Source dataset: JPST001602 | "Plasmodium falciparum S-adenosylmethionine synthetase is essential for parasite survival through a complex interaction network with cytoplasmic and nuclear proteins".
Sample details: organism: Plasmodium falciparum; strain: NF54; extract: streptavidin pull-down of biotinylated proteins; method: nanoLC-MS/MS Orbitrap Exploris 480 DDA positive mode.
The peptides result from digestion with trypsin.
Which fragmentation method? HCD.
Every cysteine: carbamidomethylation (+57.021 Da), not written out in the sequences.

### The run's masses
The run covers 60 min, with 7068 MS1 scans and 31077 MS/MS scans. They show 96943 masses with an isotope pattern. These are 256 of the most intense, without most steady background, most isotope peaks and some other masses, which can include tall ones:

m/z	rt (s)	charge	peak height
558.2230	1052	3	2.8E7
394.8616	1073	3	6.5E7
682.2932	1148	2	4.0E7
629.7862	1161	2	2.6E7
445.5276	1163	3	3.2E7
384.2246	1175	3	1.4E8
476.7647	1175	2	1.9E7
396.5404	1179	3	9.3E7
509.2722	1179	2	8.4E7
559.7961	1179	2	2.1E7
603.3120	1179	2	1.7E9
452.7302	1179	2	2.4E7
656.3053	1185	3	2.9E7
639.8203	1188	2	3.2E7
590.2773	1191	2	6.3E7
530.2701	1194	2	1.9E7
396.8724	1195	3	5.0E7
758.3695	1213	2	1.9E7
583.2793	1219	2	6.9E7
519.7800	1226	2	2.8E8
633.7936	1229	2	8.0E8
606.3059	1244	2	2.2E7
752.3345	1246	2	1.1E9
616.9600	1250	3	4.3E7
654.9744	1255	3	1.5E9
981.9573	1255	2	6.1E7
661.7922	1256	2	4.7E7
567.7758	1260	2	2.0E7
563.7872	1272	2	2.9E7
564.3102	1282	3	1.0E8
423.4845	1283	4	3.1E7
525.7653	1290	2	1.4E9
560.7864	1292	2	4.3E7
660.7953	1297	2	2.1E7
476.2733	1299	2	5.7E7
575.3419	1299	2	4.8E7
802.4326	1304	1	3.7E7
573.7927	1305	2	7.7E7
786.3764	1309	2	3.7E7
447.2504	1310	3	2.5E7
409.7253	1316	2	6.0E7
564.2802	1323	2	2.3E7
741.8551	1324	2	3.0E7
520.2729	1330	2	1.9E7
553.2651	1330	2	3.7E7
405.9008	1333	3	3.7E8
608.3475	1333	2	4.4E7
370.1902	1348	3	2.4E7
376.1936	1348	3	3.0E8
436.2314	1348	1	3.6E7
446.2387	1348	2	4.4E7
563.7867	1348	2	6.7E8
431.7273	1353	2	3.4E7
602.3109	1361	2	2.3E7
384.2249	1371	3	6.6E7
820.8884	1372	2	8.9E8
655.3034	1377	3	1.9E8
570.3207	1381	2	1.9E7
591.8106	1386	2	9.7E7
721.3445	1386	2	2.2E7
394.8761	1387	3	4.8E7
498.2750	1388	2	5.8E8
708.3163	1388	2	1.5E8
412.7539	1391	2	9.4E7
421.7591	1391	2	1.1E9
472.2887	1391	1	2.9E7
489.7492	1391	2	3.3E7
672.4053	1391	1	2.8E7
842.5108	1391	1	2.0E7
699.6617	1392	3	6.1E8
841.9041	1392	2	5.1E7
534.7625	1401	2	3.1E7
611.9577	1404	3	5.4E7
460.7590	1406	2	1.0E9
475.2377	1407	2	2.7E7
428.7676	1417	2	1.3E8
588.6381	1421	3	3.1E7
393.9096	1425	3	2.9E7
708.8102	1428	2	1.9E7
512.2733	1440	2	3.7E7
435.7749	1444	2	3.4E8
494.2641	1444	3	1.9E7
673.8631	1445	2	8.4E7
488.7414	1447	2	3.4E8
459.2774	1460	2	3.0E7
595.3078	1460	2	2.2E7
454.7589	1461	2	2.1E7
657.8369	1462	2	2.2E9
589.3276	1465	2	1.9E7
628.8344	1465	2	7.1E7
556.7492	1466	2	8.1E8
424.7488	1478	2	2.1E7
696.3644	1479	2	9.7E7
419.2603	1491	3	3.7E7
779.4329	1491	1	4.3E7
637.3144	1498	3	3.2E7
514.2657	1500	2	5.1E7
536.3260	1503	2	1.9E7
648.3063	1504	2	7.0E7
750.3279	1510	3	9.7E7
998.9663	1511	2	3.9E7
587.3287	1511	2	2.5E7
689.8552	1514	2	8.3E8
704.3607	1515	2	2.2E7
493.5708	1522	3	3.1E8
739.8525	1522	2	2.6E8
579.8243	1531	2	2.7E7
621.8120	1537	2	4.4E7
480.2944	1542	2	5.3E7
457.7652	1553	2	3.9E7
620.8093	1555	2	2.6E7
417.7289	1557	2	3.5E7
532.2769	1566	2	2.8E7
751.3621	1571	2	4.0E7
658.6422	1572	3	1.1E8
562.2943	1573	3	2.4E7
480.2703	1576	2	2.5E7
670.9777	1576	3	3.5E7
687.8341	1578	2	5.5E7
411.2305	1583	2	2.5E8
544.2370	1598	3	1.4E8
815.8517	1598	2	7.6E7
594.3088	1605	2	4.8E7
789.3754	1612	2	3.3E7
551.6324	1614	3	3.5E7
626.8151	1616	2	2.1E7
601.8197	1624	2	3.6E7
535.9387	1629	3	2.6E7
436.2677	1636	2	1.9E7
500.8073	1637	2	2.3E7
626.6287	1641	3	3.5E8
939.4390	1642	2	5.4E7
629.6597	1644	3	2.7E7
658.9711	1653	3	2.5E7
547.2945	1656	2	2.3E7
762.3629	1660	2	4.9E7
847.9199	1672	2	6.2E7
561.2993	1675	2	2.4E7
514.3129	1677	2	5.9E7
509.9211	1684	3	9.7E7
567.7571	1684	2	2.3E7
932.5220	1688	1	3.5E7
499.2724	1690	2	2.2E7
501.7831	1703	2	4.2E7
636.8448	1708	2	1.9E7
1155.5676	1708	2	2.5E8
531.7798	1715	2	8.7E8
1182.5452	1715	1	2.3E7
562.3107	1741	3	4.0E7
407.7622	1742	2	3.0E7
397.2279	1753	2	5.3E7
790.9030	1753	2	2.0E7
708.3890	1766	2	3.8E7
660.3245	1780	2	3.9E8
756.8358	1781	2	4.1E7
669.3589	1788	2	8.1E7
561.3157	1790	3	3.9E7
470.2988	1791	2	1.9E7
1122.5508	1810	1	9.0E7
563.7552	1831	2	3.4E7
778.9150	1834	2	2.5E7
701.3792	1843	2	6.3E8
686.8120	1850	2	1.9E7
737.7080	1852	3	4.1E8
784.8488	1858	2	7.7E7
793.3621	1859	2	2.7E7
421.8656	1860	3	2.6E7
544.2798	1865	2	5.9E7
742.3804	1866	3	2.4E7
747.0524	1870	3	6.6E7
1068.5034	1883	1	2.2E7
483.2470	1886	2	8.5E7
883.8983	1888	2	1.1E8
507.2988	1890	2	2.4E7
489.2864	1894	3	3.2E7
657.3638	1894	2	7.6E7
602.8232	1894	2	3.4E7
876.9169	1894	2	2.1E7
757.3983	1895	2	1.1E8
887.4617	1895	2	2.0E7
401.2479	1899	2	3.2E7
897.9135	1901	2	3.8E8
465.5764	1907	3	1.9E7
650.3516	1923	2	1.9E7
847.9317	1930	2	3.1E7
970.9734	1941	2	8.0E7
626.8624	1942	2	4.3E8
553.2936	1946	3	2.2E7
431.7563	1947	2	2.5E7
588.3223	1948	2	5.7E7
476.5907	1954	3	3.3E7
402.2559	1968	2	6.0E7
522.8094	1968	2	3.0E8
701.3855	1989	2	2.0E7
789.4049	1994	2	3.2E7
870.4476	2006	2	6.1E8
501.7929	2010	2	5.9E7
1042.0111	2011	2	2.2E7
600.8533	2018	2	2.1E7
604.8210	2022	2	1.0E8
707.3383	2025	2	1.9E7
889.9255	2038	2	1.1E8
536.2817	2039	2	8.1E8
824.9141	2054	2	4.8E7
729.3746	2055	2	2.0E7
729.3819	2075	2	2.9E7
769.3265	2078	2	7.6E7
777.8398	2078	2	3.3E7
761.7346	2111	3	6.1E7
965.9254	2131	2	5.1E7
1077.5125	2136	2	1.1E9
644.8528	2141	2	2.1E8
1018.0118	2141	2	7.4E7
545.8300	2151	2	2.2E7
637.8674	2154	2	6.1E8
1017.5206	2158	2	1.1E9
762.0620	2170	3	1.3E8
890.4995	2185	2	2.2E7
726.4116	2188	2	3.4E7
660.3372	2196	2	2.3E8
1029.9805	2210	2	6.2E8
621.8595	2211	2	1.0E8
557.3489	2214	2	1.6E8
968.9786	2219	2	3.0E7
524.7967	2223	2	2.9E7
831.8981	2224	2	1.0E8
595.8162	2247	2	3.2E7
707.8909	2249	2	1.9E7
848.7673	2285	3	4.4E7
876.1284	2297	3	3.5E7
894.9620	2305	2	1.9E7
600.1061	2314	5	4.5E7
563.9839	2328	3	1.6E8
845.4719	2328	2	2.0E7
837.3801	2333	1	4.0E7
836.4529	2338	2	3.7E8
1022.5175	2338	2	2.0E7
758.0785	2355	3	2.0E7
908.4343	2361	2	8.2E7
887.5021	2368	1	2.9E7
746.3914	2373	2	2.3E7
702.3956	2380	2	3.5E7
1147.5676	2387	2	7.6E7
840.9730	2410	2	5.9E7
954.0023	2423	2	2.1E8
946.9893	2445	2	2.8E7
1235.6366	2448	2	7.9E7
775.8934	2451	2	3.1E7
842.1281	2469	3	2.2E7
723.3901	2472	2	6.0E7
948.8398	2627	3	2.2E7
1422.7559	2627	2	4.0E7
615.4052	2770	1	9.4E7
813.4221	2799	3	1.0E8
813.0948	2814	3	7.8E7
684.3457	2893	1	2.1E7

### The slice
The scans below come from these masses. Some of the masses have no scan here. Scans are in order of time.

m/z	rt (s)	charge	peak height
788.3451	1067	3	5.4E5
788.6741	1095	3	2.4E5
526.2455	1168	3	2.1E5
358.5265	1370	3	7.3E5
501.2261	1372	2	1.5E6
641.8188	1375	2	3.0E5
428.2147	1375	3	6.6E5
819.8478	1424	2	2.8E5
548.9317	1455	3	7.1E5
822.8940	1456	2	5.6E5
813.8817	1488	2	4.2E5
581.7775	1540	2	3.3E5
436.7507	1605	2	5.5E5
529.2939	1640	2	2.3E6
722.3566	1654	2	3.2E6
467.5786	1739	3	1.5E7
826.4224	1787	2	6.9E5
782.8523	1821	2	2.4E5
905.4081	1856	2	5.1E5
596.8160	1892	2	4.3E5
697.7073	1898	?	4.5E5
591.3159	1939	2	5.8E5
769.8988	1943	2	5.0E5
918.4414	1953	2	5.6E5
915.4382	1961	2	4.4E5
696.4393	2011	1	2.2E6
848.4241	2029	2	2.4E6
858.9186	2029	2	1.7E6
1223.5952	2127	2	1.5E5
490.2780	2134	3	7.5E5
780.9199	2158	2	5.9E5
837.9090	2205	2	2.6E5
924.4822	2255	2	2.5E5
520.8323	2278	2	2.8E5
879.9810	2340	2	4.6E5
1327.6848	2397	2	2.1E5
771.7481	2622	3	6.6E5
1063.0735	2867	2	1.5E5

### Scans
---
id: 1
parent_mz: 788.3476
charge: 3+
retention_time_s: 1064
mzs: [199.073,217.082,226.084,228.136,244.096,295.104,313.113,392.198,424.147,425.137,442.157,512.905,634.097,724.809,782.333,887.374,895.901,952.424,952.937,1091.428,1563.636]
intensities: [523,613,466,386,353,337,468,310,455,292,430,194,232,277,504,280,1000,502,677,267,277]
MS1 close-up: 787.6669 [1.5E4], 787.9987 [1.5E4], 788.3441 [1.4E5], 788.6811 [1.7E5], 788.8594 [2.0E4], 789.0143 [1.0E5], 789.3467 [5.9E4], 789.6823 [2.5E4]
Peak annotations:
392.198,y3
724.809,y12++
1563.636,y13
782.333,y13++
895.901,y15++
952.424,y16++
244.096,b2
887.374,y15-NH3++
226.084,b2-H2O
313.113,b3-H2O
442.157,b4-H2O
199.073,internal SE-H2O
217.082,internal SE
228.136,internal IN
Peptide: ENSEINLDNDKENNNNNNMK
Conf.: 90%
Other candidates: n/a

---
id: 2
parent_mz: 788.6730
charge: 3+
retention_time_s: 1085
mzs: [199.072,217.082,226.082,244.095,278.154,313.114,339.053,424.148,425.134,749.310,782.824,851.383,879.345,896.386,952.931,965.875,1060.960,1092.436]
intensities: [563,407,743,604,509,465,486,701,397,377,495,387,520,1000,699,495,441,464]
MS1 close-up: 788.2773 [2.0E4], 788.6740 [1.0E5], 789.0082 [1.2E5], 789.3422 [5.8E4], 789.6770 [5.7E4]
Peak annotations:
278.154,y2
1092.436,y9
782.824,y13++
896.386,y15++
952.931,y16++
1060.960,y18++
244.095,b2
226.082,b2-H2O
313.114,b3-H2O
199.072,internal SE-H2O
217.082,internal SE
Peptide: ENSEINLDNDKENNNNNN[Deamidated]MK
Conf.: 25%
Other candidates: ENSEINLDNDKEN[Deamidated]NNNNNMK, probability 15%; ENSEINLDNDKENNNN[Deamidated]NNMK, probability 15%; ENSEINLDNDKENNN[Deamidated]NNNMK, probability 10%

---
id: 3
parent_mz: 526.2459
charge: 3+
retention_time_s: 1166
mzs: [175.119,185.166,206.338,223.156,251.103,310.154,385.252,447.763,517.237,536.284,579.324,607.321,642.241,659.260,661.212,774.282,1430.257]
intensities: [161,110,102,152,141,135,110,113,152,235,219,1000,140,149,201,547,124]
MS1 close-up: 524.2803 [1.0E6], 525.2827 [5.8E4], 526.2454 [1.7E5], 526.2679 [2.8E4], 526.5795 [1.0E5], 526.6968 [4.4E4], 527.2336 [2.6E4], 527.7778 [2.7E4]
Peak annotations:
659.260,y6
774.282,y7
536.284,b5
607.321,b6
642.241,y6-NH3
223.156,a2
579.324,a6
Peptide: HIIGDAPVDGCTHAN
Conf.: 90%
Other candidates: n/a

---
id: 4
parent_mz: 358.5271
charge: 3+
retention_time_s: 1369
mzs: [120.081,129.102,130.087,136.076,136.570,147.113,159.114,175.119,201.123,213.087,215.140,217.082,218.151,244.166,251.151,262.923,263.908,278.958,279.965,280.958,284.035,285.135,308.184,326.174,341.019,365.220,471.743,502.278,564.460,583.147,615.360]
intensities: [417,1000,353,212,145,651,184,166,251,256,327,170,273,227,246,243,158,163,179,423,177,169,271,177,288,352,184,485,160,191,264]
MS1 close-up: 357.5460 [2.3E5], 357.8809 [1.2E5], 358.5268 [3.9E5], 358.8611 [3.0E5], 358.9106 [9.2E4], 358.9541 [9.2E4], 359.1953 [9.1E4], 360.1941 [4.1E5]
Peak annotations:
147.113,y1
218.151,y2
365.220,y3
502.278,y4
615.360,y5
308.184,y5++
129.102,y1-H2O
130.087,y1-NH3
201.123,y2-NH3
471.743,y8-H2O++
326.174,b3-H2O
215.140,a2
217.082,internal TD
251.151,internal IH
285.135,internal HF
120.081,immonium F
Peptide: LETDIHFAK
Conf.: 99%
Other candidates: n/a

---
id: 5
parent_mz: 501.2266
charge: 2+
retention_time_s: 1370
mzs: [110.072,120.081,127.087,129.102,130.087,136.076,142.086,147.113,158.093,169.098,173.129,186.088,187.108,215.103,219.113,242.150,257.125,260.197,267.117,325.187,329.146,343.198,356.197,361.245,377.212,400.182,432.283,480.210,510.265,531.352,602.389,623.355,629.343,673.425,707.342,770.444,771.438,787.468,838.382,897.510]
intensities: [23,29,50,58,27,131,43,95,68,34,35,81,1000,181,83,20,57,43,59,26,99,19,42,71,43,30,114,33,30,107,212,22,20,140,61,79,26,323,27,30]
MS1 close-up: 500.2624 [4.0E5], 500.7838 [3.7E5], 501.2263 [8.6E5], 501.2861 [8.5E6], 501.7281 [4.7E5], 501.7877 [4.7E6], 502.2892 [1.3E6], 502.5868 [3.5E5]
Peak annotations:
147.113,y1
480.210,y4
707.342,y6
838.382,y7
129.102,y1-H2O
130.087,y1-NH3
267.117,a2
136.076,immonium Y
Peptide: YMNISMDK
Conf.: 90%
Other candidates: n/a

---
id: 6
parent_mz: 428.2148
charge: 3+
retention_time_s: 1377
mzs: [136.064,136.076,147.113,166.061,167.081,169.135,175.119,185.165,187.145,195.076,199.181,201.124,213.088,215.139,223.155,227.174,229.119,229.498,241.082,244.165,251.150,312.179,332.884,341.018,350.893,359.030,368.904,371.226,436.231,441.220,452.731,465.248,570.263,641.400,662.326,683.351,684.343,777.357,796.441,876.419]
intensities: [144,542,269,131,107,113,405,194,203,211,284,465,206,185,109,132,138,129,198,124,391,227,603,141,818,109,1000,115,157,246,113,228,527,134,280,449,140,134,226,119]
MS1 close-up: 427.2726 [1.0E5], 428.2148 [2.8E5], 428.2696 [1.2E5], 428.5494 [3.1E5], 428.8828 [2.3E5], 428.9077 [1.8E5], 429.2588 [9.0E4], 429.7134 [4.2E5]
Peak annotations:
175.119,y1
312.179,y2
441.220,y3
570.263,y4
683.351,y5
796.441,y6
241.082,b2-H2O
Peptide: EEDILLEEHR
Conf.: 99%
Other candidates: n/a

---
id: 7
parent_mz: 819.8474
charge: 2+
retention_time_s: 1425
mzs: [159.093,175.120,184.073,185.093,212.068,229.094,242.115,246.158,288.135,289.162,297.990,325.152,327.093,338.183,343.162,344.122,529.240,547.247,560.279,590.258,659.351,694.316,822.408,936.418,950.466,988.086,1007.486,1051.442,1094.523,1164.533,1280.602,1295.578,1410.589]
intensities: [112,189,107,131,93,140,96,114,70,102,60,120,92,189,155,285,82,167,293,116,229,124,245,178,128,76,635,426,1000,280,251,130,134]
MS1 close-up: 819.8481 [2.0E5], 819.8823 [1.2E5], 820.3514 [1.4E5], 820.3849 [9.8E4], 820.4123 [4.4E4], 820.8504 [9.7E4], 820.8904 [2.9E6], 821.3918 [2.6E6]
Peak annotations:
175.120,y1
289.162,y2
547.247,y4
694.316,y5
936.418,y7
1051.442,y8
1164.533,y9
1295.578,y10
1410.589,y11
229.094,b2
344.122,b3
529.240,y4-H2O
212.068,b2-NH3
327.093,b3-NH3
343.162,internal LDN
Peptide: NNDMLDNQFEENR
Conf.: 99%
Other candidates: n/a

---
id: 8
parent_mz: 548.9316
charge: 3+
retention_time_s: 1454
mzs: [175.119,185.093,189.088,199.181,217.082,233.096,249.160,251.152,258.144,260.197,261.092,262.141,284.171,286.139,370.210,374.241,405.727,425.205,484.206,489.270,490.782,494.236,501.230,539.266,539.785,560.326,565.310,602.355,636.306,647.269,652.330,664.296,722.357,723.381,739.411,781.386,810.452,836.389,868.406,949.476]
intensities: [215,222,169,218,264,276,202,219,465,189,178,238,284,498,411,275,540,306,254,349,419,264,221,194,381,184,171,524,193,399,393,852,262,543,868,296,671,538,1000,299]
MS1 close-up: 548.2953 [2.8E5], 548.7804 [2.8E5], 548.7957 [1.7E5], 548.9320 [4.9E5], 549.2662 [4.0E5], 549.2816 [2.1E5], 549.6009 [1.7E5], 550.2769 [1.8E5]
Peak annotations:
262.141,y2
425.205,y3
652.330,y5
868.406,y7
258.144,b2
501.230,b4
664.296,b5
185.093,b3-H2O++
484.206,b4-NH3
647.269,b5-NH3
Peptide: KEENYISELNYDK
Conf.: 99%
Other candidates: n/a

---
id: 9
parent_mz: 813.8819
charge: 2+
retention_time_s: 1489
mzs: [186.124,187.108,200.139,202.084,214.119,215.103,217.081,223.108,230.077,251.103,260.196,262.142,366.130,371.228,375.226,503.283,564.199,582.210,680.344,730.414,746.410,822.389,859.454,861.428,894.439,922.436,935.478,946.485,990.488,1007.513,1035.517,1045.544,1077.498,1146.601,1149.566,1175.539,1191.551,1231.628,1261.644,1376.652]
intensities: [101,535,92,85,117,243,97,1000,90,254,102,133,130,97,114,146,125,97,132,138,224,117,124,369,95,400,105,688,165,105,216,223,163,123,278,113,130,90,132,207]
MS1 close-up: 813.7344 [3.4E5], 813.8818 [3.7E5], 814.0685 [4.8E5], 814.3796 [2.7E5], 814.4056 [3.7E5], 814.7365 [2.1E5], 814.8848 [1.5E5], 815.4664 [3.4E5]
Peak annotations:
262.142,y2
375.226,y3
503.283,y4
730.414,y6
859.454,y7
946.485,y8
1045.544,y9
1146.601,y10
1261.644,y11
1376.652,y12
251.103,b2
366.130,b3
582.210,b5
564.199,b5-H2O
223.108,a2
187.108,internal VS
217.081,internal DT
Peptide: SYDDTVSENIQLDK
Conf.: 99%
Other candidates: n/a

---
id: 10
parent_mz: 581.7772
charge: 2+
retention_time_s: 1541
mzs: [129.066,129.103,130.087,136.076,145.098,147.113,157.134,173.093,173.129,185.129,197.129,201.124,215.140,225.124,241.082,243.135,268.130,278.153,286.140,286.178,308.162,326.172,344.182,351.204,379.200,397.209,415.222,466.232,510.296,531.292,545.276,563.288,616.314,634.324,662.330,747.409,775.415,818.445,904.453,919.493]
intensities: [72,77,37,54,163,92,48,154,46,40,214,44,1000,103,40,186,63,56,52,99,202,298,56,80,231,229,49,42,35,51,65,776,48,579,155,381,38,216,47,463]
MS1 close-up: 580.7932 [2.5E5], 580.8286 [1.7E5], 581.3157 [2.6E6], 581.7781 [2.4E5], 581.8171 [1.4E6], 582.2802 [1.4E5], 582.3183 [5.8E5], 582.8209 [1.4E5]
Peak annotations:
531.292,y4
662.330,y5
775.415,y6
904.453,y7
379.200,y6-H2O++
241.082,b2-H2O
Peptide: EEEIMNELR
Conf.: 90%
Other candidates: n/a
Probable second peptide in the scan: EITALAPSTMK, charge 2, m/z 581.32; its peaks: y1 147.113, b2 243.135, y2 278.153, b3 344.182, b4 415.222, y4 466.232, y5 563.288, y6 634.324, y7 747.409, y8 818.445, y9 919.493

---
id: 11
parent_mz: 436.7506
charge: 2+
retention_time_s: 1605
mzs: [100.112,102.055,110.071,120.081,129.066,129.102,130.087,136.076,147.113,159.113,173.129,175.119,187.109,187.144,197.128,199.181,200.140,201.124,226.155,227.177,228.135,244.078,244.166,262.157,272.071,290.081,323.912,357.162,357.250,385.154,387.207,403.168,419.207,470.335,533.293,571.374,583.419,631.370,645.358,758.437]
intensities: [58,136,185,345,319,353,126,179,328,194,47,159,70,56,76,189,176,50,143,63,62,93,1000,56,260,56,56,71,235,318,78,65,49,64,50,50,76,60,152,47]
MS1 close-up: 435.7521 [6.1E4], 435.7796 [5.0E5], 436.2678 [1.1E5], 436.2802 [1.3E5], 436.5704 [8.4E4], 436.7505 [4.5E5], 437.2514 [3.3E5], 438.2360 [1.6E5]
Peak annotations:
147.113,y1
244.166,y2
357.250,y3
470.335,y4
583.419,y5
290.081,b2
403.168,b3
129.102,y1-H2O
130.087,y1-NH3
226.155,y2-H2O
272.071,b2-H2O
385.154,b3-H2O
102.055,a1
199.181,internal LL-CO
227.177,internal LL
387.207,internal CLL
Peptide: ECLLIPK
Conf.: 99%
Other candidates: n/a

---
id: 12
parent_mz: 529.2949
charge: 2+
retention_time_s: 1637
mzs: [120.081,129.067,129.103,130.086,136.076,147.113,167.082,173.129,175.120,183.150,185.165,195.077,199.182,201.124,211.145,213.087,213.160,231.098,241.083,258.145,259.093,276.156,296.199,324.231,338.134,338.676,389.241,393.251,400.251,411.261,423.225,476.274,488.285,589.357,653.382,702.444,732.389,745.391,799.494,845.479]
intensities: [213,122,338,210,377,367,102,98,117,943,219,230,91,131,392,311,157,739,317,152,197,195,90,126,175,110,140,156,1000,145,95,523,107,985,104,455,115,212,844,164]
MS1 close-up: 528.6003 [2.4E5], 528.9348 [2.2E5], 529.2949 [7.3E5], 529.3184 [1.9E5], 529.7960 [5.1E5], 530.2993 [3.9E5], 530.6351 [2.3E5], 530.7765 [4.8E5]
Peak annotations:
147.113,y1
276.156,y2
389.241,y3
476.274,y4
589.357,y5
702.444,y6
799.494,y7
400.251,y7++
259.093,b2
129.103,y1-H2O
130.086,y1-NH3
258.145,y2-H2O
241.083,b2-H2O
338.134,b3-H2O
231.098,a2
173.129,internal LS-CO
183.150,internal PI-CO
201.124,internal LS
211.145,internal PI
324.231,internal PIL
411.261,internal PILS
Peptide: EEPILSIEK
Conf.: 99%
Other candidates: n/a

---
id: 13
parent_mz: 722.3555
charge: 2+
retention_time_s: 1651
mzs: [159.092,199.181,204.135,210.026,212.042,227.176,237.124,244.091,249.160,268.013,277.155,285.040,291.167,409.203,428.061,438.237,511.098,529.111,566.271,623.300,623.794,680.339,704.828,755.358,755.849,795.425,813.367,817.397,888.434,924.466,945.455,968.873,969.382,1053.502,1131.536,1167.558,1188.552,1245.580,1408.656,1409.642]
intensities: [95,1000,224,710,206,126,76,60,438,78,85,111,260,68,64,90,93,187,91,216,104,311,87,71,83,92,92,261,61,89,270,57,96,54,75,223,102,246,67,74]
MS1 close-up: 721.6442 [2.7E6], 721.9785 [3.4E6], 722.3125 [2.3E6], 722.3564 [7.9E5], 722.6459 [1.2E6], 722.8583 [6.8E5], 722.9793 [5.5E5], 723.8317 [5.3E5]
Peak annotations:
795.425,y7
924.466,y8
1053.502,y9
1167.558,y10
277.155,b2
249.160,a2
Peptide: YINEESYLDVAK
Conf.: 85%
Other candidates: n/a

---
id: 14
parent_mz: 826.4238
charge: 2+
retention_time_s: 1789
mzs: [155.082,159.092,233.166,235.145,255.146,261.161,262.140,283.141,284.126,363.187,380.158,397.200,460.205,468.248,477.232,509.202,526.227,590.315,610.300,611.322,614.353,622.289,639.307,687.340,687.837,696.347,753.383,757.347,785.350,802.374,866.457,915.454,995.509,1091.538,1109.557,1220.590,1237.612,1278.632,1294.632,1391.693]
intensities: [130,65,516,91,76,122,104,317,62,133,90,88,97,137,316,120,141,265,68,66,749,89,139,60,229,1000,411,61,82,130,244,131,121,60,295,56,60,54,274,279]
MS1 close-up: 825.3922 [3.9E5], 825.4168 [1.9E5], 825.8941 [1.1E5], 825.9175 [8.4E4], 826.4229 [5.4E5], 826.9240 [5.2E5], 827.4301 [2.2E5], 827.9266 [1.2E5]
Peak annotations:
262.140,y2
363.187,y3
477.232,y4
590.315,y5
753.383,y6
866.457,y7
995.509,y8
1109.557,y9
1237.612,y10
1294.632,y11
1391.693,y12
696.347,y12++
261.161,b2
460.205,y4-NH3
1091.538,y9-H2O
1220.590,y10-NH3
610.300,y10-H2O++
639.307,y11-NH3++
687.340,y12-H2O++
687.837,y12-NH3++
233.166,a2
155.082,internal PG
283.141,internal PGQ
526.227,internal PGQNE
Peptide: FLPGQNELYINTDK
Conf.: 99%
Other candidates: n/a

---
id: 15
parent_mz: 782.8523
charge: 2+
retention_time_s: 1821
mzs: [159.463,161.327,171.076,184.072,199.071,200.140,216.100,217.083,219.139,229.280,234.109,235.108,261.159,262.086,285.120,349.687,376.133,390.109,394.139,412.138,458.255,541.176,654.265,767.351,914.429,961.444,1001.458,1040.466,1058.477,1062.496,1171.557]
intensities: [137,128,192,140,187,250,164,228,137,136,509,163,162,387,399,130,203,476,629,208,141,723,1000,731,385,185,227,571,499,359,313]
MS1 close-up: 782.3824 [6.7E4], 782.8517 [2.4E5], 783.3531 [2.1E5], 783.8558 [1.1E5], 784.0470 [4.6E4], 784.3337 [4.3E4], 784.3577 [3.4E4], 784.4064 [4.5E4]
Peak annotations:
234.109,y2
394.139,y3
412.138,b3
541.176,b4
654.265,b5
767.351,b6
914.429,b7
1001.458,b8
1058.477,b9
1171.557,b10
216.100,y2-H2O
217.083,y2-NH3
376.133,y3-H2O
1040.466,b9-H2O
235.108,internal FS
261.159,internal IF
262.086,internal CT
Peptide: CNHEIIFSGICTN
Conf.: 99%
Other candidates: n/a

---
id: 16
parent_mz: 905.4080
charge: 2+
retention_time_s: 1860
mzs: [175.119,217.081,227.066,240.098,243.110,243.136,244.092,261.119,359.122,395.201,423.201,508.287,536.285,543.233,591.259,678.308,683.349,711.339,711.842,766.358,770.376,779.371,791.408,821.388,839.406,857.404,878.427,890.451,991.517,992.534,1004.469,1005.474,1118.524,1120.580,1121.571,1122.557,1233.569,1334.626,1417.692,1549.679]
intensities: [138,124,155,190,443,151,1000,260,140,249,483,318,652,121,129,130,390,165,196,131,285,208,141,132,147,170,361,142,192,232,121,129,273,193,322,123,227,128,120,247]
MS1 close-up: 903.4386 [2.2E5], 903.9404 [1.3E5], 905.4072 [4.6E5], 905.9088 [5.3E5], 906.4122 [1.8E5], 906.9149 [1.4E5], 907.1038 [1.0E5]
Peak annotations:
261.119,y2
423.201,b4
536.285,b5
683.349,b6
770.376,b7
857.404,b8
1004.469,b9
1118.524,b10
1549.679,b14
243.110,y2-H2O
244.092,y2-NH3
359.122,y3-NH3
839.406,b8-H2O
766.358,b14-H2O++
395.201,a4
508.287,a5
217.081,internal TD
1005.474,b9 13C
Peptide: GIDHIFSSFNNTTDQN
Conf.: 99%
Other candidates: n/a

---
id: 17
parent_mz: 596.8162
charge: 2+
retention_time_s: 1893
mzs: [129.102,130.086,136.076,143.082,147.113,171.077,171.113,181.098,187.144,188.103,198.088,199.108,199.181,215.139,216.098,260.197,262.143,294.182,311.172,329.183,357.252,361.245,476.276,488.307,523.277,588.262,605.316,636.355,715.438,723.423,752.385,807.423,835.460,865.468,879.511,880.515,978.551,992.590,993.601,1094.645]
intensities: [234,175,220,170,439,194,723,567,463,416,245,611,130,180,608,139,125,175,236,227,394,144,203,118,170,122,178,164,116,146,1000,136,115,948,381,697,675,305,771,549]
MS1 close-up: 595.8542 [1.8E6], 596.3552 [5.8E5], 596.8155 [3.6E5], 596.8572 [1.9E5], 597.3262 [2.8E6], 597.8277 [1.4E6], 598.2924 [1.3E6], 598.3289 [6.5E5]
Peak annotations:
147.113,y1
262.143,y2
488.307,y4
715.438,y6
129.102,y1-H2O
130.086,y1-NH3
523.277,y9-H2O++
216.098,a2
Peptide: ENSFNIILDK
Conf.: 90%
Other candidates: n/a

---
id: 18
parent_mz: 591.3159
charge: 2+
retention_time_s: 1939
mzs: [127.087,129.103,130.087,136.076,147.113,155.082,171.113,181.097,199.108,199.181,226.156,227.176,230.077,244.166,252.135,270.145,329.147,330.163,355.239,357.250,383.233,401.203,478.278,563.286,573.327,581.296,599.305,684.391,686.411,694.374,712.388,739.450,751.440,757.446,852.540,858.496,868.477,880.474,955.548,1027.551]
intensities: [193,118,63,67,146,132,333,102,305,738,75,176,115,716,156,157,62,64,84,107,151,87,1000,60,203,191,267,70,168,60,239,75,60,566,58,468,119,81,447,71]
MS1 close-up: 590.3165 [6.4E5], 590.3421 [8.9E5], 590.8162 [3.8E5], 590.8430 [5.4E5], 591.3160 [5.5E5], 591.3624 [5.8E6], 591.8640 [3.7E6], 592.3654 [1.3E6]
Peak annotations:
147.113,y1
751.440,y6
880.474,y7
1027.551,y8
155.082,b2
129.103,y1-H2O
130.087,y1-NH3
127.087,a2
136.076,immonium Y
Peptide: GPFEYQSLLK
Conf.: 90%
Other candidates: n/a
Probable second peptide in the scan: LLPTAISEIPK, charge 2, m/z 591.36; its peaks: b2 227.176, y2 244.166, y3 357.250, y5 573.327, y6 686.411, y7 757.446, y8 858.496, y9 955.548

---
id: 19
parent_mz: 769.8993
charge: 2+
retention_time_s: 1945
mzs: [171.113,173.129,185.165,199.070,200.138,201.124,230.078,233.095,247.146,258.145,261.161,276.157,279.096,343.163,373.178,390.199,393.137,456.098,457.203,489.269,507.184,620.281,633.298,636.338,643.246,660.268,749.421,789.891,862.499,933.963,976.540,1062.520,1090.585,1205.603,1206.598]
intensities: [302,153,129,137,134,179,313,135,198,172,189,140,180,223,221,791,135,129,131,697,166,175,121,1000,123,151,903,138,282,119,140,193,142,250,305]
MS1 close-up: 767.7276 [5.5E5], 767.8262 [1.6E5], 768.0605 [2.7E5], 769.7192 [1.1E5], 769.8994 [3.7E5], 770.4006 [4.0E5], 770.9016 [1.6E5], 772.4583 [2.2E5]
Peak annotations:
276.157,y2
390.199,y3
489.269,y4
636.338,y5
749.421,y6
862.499,y7
976.540,y8
1090.585,y9
1205.603,y10
171.113,b2
258.145,y2-H2O
373.178,y3-NH3
660.268,b6-NH3
230.078,internal DN
247.146,internal FV
261.161,internal IF
279.096,internal YD
343.163,internal VNE
457.203,internal DNNI
507.184,internal YDNN
1206.598,y10 13C
Peptide: GIYDNNIIFVNEK
Conf.: 99%
Other candidates: n/a

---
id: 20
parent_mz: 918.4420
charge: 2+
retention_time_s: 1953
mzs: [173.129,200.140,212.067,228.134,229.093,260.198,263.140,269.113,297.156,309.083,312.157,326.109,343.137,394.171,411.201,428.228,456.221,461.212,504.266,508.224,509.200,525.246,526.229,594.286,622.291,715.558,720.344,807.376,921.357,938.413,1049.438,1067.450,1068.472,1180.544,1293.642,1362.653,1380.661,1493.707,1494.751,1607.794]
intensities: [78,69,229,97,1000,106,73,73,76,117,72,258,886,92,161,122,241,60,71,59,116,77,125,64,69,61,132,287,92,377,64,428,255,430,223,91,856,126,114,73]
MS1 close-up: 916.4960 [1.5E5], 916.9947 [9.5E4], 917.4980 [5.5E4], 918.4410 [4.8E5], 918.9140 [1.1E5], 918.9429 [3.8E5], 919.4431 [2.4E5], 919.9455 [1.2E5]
Peak annotations:
260.198,y2
504.266,y4
720.344,y6
807.376,y7
938.413,y8
1067.450,y9
1180.544,y10
1293.642,y11
1380.661,y12
1607.794,y14
229.093,b2
343.137,b3
456.221,b4
1049.438,y9-H2O
1362.653,y12-H2O
212.067,b2-NH3
326.109,b3-NH3
525.246,b5-H2O
526.229,b5-NH3
428.228,a4
200.140,internal NI-CO
228.134,internal NI
Peptide: NNNISLLEMSSEEDLK
Conf.: 99%
Other candidates: n/a

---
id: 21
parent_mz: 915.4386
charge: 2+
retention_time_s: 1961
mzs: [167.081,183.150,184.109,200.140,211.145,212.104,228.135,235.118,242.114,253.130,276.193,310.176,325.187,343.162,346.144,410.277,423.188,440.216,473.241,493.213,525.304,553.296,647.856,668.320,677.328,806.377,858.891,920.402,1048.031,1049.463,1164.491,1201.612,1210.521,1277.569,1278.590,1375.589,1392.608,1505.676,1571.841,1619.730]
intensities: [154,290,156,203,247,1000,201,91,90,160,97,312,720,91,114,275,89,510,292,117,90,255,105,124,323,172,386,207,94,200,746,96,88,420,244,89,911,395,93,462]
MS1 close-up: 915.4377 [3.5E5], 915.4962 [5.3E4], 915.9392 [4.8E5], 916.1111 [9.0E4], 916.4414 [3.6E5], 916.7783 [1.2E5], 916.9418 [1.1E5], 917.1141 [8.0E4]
Peak annotations:
310.176,y2
473.241,y3
677.328,y5
806.377,y6
920.402,y7
1049.463,y8
1164.491,y9
1277.569,y10
1392.608,y11
1505.676,y12
1619.730,y13
858.891,y14++
211.145,b2
325.187,b3
553.296,b5
1375.589,y11-NH3
183.150,a2
525.304,a5
184.109,internal PN-CO
200.140,internal NI-CO
212.104,internal PN
228.135,internal NI
343.162,internal NID
440.216,internal PNID
Peptide: IPNIDIDENEGFYYK
Conf.: 99%
Other candidates: n/a

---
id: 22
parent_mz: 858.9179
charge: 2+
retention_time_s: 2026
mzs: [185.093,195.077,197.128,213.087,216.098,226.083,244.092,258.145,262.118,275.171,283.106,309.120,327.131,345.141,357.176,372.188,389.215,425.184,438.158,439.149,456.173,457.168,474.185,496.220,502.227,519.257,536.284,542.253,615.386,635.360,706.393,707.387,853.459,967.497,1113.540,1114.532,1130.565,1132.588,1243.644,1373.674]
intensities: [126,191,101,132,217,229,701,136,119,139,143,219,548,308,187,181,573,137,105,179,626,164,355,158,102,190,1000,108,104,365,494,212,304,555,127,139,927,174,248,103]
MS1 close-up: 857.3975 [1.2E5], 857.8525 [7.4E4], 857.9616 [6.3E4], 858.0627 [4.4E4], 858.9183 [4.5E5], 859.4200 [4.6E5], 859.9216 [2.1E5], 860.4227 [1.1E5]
Peak annotations:
275.171,y2
389.215,y3
536.284,y4
706.393,y6
853.459,y7
967.497,y8
1130.565,y9
1243.644,y10
345.141,b3
474.185,b4
258.145,y2-NH3
372.188,y3-NH3
519.257,y4-NH3
1113.540,y9-NH3
213.087,b2-H2O
327.131,b3-H2O
456.173,b4-H2O
216.098,internal TN
226.083,internal NE-H2O
244.092,internal NE
262.118,internal NF
357.176,internal NEI
425.184,internal YNF
496.220,internal YNFA
Peptide: ETNEIYNFAVFNQK
Conf.: 99%
Other candidates: n/a

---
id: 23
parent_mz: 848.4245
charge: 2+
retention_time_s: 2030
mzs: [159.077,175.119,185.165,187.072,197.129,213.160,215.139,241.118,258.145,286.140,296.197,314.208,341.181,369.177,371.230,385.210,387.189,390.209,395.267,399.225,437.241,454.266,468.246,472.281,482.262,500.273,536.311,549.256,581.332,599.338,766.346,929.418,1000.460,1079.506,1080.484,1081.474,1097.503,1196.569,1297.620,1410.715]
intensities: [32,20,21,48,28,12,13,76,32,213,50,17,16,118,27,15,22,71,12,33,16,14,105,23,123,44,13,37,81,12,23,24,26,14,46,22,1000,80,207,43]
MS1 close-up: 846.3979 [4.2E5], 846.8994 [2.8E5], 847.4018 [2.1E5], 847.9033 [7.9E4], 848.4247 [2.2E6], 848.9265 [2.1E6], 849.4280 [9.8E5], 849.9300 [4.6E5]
Peak annotations:
1097.503,y9
549.256,y9++
1196.569,y10
1297.620,y11
399.225,b4
500.273,b5
599.338,b6
1080.484,y9-NH3
482.262,b5-H2O
581.332,b6-H2O
371.230,a4
472.281,a5
185.165,internal VL-CO
213.160,internal VL
296.197,internal TVL-H2O
314.208,internal TVL
Peptide: VVAETVLYDESDDIK
Conf.: 60%
Other candidates: n/a

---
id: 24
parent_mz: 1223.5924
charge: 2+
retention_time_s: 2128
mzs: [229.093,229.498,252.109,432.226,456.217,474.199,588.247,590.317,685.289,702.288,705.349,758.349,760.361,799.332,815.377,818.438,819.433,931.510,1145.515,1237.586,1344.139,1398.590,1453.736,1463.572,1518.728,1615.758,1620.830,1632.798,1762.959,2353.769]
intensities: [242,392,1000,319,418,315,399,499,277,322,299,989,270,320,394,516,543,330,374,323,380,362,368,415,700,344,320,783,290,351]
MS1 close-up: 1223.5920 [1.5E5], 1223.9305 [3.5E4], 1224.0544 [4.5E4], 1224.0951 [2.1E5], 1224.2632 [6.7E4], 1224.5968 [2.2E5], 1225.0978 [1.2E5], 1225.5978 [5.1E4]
Peak annotations:
590.317,y5
705.349,y6
818.438,y7
931.510,y8
1518.728,y13
474.199,b4
588.247,b5
702.288,b6
815.377,b7
Peptide: MDINNNILNNNNMILDDNTIK
Conf.: 90%
Other candidates: n/a

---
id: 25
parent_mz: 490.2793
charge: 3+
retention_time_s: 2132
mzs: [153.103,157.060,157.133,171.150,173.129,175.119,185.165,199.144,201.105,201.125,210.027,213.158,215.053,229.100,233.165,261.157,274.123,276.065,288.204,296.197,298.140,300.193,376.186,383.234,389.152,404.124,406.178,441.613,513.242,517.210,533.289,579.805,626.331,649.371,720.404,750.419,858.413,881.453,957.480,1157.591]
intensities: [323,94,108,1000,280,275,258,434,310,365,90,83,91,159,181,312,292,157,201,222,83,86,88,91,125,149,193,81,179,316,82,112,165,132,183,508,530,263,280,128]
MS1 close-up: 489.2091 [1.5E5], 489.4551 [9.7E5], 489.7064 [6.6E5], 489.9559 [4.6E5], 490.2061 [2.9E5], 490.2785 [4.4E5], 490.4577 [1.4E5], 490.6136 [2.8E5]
Peak annotations:
261.157,y2
376.186,y3
513.242,y4
626.331,y5
858.413,y7
957.480,y8
1157.591,y10
199.144,b2
171.150,a2
300.193,internal VLS
Peptide: VVLSLVTMLHDNK
Conf.: 99%
Other candidates: n/a

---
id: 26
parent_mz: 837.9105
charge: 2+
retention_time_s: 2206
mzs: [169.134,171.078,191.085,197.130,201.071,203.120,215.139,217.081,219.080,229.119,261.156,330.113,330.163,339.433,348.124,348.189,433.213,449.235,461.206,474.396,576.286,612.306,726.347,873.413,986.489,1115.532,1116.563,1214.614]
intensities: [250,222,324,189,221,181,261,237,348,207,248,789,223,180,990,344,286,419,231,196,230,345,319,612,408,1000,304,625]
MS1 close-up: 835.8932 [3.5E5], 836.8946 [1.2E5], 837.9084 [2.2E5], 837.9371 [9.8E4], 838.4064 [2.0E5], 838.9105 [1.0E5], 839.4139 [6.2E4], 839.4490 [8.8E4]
Peak annotations:
261.156,y2
348.189,y3
449.235,y4
612.306,y5
726.347,y6
873.413,y7
986.489,y8
1115.532,y9
1214.614,y10
219.080,b2
348.124,b3
461.206,b4
201.071,b2-H2O
330.113,b3-H2O
191.085,a2
433.213,a4
217.081,internal SE
229.119,internal VE
Peptide: MSEIVEIFNYTSNK
Conf.: 99%
Other candidates: n/a

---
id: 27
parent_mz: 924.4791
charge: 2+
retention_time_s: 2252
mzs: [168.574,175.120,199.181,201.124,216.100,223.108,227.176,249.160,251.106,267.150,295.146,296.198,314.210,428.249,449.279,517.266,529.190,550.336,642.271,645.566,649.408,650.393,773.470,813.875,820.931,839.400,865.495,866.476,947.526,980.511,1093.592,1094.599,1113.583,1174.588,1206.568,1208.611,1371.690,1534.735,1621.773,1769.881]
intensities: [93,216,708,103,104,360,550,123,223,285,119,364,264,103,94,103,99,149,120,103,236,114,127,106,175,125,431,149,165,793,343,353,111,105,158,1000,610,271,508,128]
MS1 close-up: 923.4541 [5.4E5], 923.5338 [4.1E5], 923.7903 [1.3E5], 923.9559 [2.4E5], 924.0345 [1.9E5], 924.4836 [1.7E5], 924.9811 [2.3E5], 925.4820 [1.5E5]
Peak annotations:
175.120,y1
550.336,y4
649.408,y5
865.495,y7
980.511,y8
1093.592,y9
1208.611,y10
1371.690,y11
1534.735,y12
1621.773,y13
227.176,b2
314.210,b3
296.198,b3-H2O
199.181,a2
201.124,internal LS
1094.599,y9 13C
Peptide: LLSYYDIDTDVVIYR
Conf.: 99%
Other candidates: n/a

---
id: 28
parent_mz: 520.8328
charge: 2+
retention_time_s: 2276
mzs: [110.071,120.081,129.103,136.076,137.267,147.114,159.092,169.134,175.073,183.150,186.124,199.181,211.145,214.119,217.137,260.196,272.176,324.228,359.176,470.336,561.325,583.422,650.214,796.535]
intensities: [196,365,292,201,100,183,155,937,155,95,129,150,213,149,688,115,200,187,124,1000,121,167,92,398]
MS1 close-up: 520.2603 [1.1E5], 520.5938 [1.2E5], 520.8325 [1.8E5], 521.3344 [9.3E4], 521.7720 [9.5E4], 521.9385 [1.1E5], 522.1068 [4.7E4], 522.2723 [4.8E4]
Peak annotations:
147.114,y1
260.196,y2
470.336,y4
583.422,y5
796.535,y7
359.176,b3
129.103,y1-H2O
217.137,a2
183.150,internal IP-CO
186.124,internal NV-CO
211.145,internal IP
214.119,internal NV
324.228,internal IPL
Peptide: LMNVIPLIK
Conf.: 99%
Other candidates: n/a

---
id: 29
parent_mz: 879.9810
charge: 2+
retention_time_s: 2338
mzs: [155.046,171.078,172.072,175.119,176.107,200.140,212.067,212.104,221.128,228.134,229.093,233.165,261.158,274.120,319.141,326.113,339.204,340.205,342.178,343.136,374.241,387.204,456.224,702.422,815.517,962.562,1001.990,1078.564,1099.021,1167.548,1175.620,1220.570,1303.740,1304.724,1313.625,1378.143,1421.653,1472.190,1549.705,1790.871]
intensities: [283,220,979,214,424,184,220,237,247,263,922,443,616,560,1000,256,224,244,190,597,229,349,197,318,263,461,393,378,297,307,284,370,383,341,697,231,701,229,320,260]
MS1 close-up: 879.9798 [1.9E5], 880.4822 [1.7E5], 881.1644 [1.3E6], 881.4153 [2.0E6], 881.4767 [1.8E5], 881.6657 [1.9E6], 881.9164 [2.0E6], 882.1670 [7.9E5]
Peak annotations:
261.158,y2
374.241,y3
702.422,y6
962.562,y8
1303.740,y11
229.093,b2
343.136,b3
456.224,b4
212.067,b2-NH3
326.113,b3-NH3
342.178,internal NNI
Peptide: NNNINNIFINTLINK
Conf.: 99%
Other candidates: n/a

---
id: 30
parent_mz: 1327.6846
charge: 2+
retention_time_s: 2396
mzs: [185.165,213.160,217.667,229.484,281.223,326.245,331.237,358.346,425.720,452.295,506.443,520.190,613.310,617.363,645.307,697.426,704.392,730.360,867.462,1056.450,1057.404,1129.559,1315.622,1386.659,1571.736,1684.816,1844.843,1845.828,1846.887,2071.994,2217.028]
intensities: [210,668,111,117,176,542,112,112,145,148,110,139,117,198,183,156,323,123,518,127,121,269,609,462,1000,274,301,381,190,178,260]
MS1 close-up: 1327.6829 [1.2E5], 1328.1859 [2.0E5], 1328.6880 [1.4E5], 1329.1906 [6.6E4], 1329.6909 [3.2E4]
Peak annotations:
331.237,y3
617.363,y6
704.392,y7
867.462,y8
1129.559,y10
1315.622,y12
1386.659,y13
1571.736,y15
1684.816,y16
1844.843,y17
2071.994,y20
213.160,b2
326.245,b3
697.426,b8
185.165,a2
Peptide: VLLLGSGGLCIGQAGEFDYSGTQAIK
Conf.: 99%
Other candidates: n/a

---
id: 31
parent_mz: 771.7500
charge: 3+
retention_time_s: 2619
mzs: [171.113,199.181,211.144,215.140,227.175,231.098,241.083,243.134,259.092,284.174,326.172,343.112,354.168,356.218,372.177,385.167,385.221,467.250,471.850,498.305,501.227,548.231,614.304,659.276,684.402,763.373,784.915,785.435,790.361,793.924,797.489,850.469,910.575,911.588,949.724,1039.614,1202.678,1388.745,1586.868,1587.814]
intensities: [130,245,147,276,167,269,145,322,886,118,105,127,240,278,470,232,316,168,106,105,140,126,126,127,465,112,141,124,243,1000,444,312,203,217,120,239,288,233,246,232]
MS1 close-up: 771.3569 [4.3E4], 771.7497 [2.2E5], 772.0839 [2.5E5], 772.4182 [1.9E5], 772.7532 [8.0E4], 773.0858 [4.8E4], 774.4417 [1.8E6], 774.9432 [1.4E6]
Peak annotations:
284.174,y2
385.221,y3
498.305,y4
684.402,y6
797.489,y7
910.575,y8
1039.614,y9
1202.678,y10
1388.745,y12
793.924,y14++
850.469,y15++
259.092,b2
372.177,b3
614.304,b5
784.915,y14-H2O++
241.083,b2-H2O
354.168,b3-H2O
467.250,b4-H2O
231.098,a2
199.181,internal LI-CO
211.144,internal LP
215.140,internal IT
227.175,internal LI
243.134,internal EL
356.218,internal ELI
Peptide: EELIELPTGEYELISVITHK
Conf.: 99%
Other candidates: n/a

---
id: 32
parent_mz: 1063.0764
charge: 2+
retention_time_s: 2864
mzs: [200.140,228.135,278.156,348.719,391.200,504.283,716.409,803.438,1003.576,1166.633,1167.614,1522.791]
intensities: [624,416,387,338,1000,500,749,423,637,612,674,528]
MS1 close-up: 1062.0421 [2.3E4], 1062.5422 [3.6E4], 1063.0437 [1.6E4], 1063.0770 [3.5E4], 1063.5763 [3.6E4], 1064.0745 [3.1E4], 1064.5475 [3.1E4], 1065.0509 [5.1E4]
Peak annotations:
278.156,y2
716.409,y6
803.438,y7
1166.633,y10
1522.791,y13
228.135,b2
391.200,b3
504.283,b4
200.140,a2
Peptide: NLYLVDQIYSLSPILDMK
Conf.: 90%
Other candidates: n/a

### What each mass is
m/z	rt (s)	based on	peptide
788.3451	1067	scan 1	ENSEINLDNDKENNNNNNMK
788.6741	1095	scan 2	ENSEINLDNDKENNNNNN[Deamidated]MK (only a guess)
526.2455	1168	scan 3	HIIGDAPVDGCTHAN
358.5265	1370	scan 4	LETDIHFAK
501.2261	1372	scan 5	YMNISMDK
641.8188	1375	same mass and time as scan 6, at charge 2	EEDILLEEHR
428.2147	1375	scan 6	EEDILLEEHR
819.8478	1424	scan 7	NNDMLDNQFEENR
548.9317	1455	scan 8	KEENYISELNYDK
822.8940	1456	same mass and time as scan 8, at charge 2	KEENYISELNYDK
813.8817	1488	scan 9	SYDDTVSENIQLDK
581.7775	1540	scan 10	EEEIMNELR
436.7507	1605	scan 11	ECLLIPK
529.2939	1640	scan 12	EEPILSIEK
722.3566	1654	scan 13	YINEESYLDVAK
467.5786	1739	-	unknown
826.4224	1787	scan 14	FLPGQNELYINTDK
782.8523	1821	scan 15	CNHEIIFSGICTN
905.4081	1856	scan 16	GIDHIFSSFNNTTDQN
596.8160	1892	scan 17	ENSFNIILDK
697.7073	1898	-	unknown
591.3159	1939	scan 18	GPFEYQSLLK
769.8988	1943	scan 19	GIYDNNIIFVNEK
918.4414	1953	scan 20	NNNISLLEMSSEEDLK
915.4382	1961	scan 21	IPNIDIDENEGFYYK
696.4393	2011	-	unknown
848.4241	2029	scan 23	VVAETVLYDESDDIK (uncertain)
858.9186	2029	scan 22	ETNEIYNFAVFNQK
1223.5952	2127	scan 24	MDINNNILNNNNMILDDNTIK
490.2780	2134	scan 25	VVLSLVTMLHDNK
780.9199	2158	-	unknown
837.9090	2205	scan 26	MSEIVEIFNYTSNK
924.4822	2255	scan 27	LLSYYDIDTDVVIYR
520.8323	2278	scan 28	LMNVIPLIK
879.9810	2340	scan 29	NNNINNIFINTLINK
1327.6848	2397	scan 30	VLLLGSGGLCIGQAGEFDYSGTQAIK
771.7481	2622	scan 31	EELIELPTGEYELISVITHK
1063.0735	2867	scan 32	NLYLVDQIYSLSPILDMK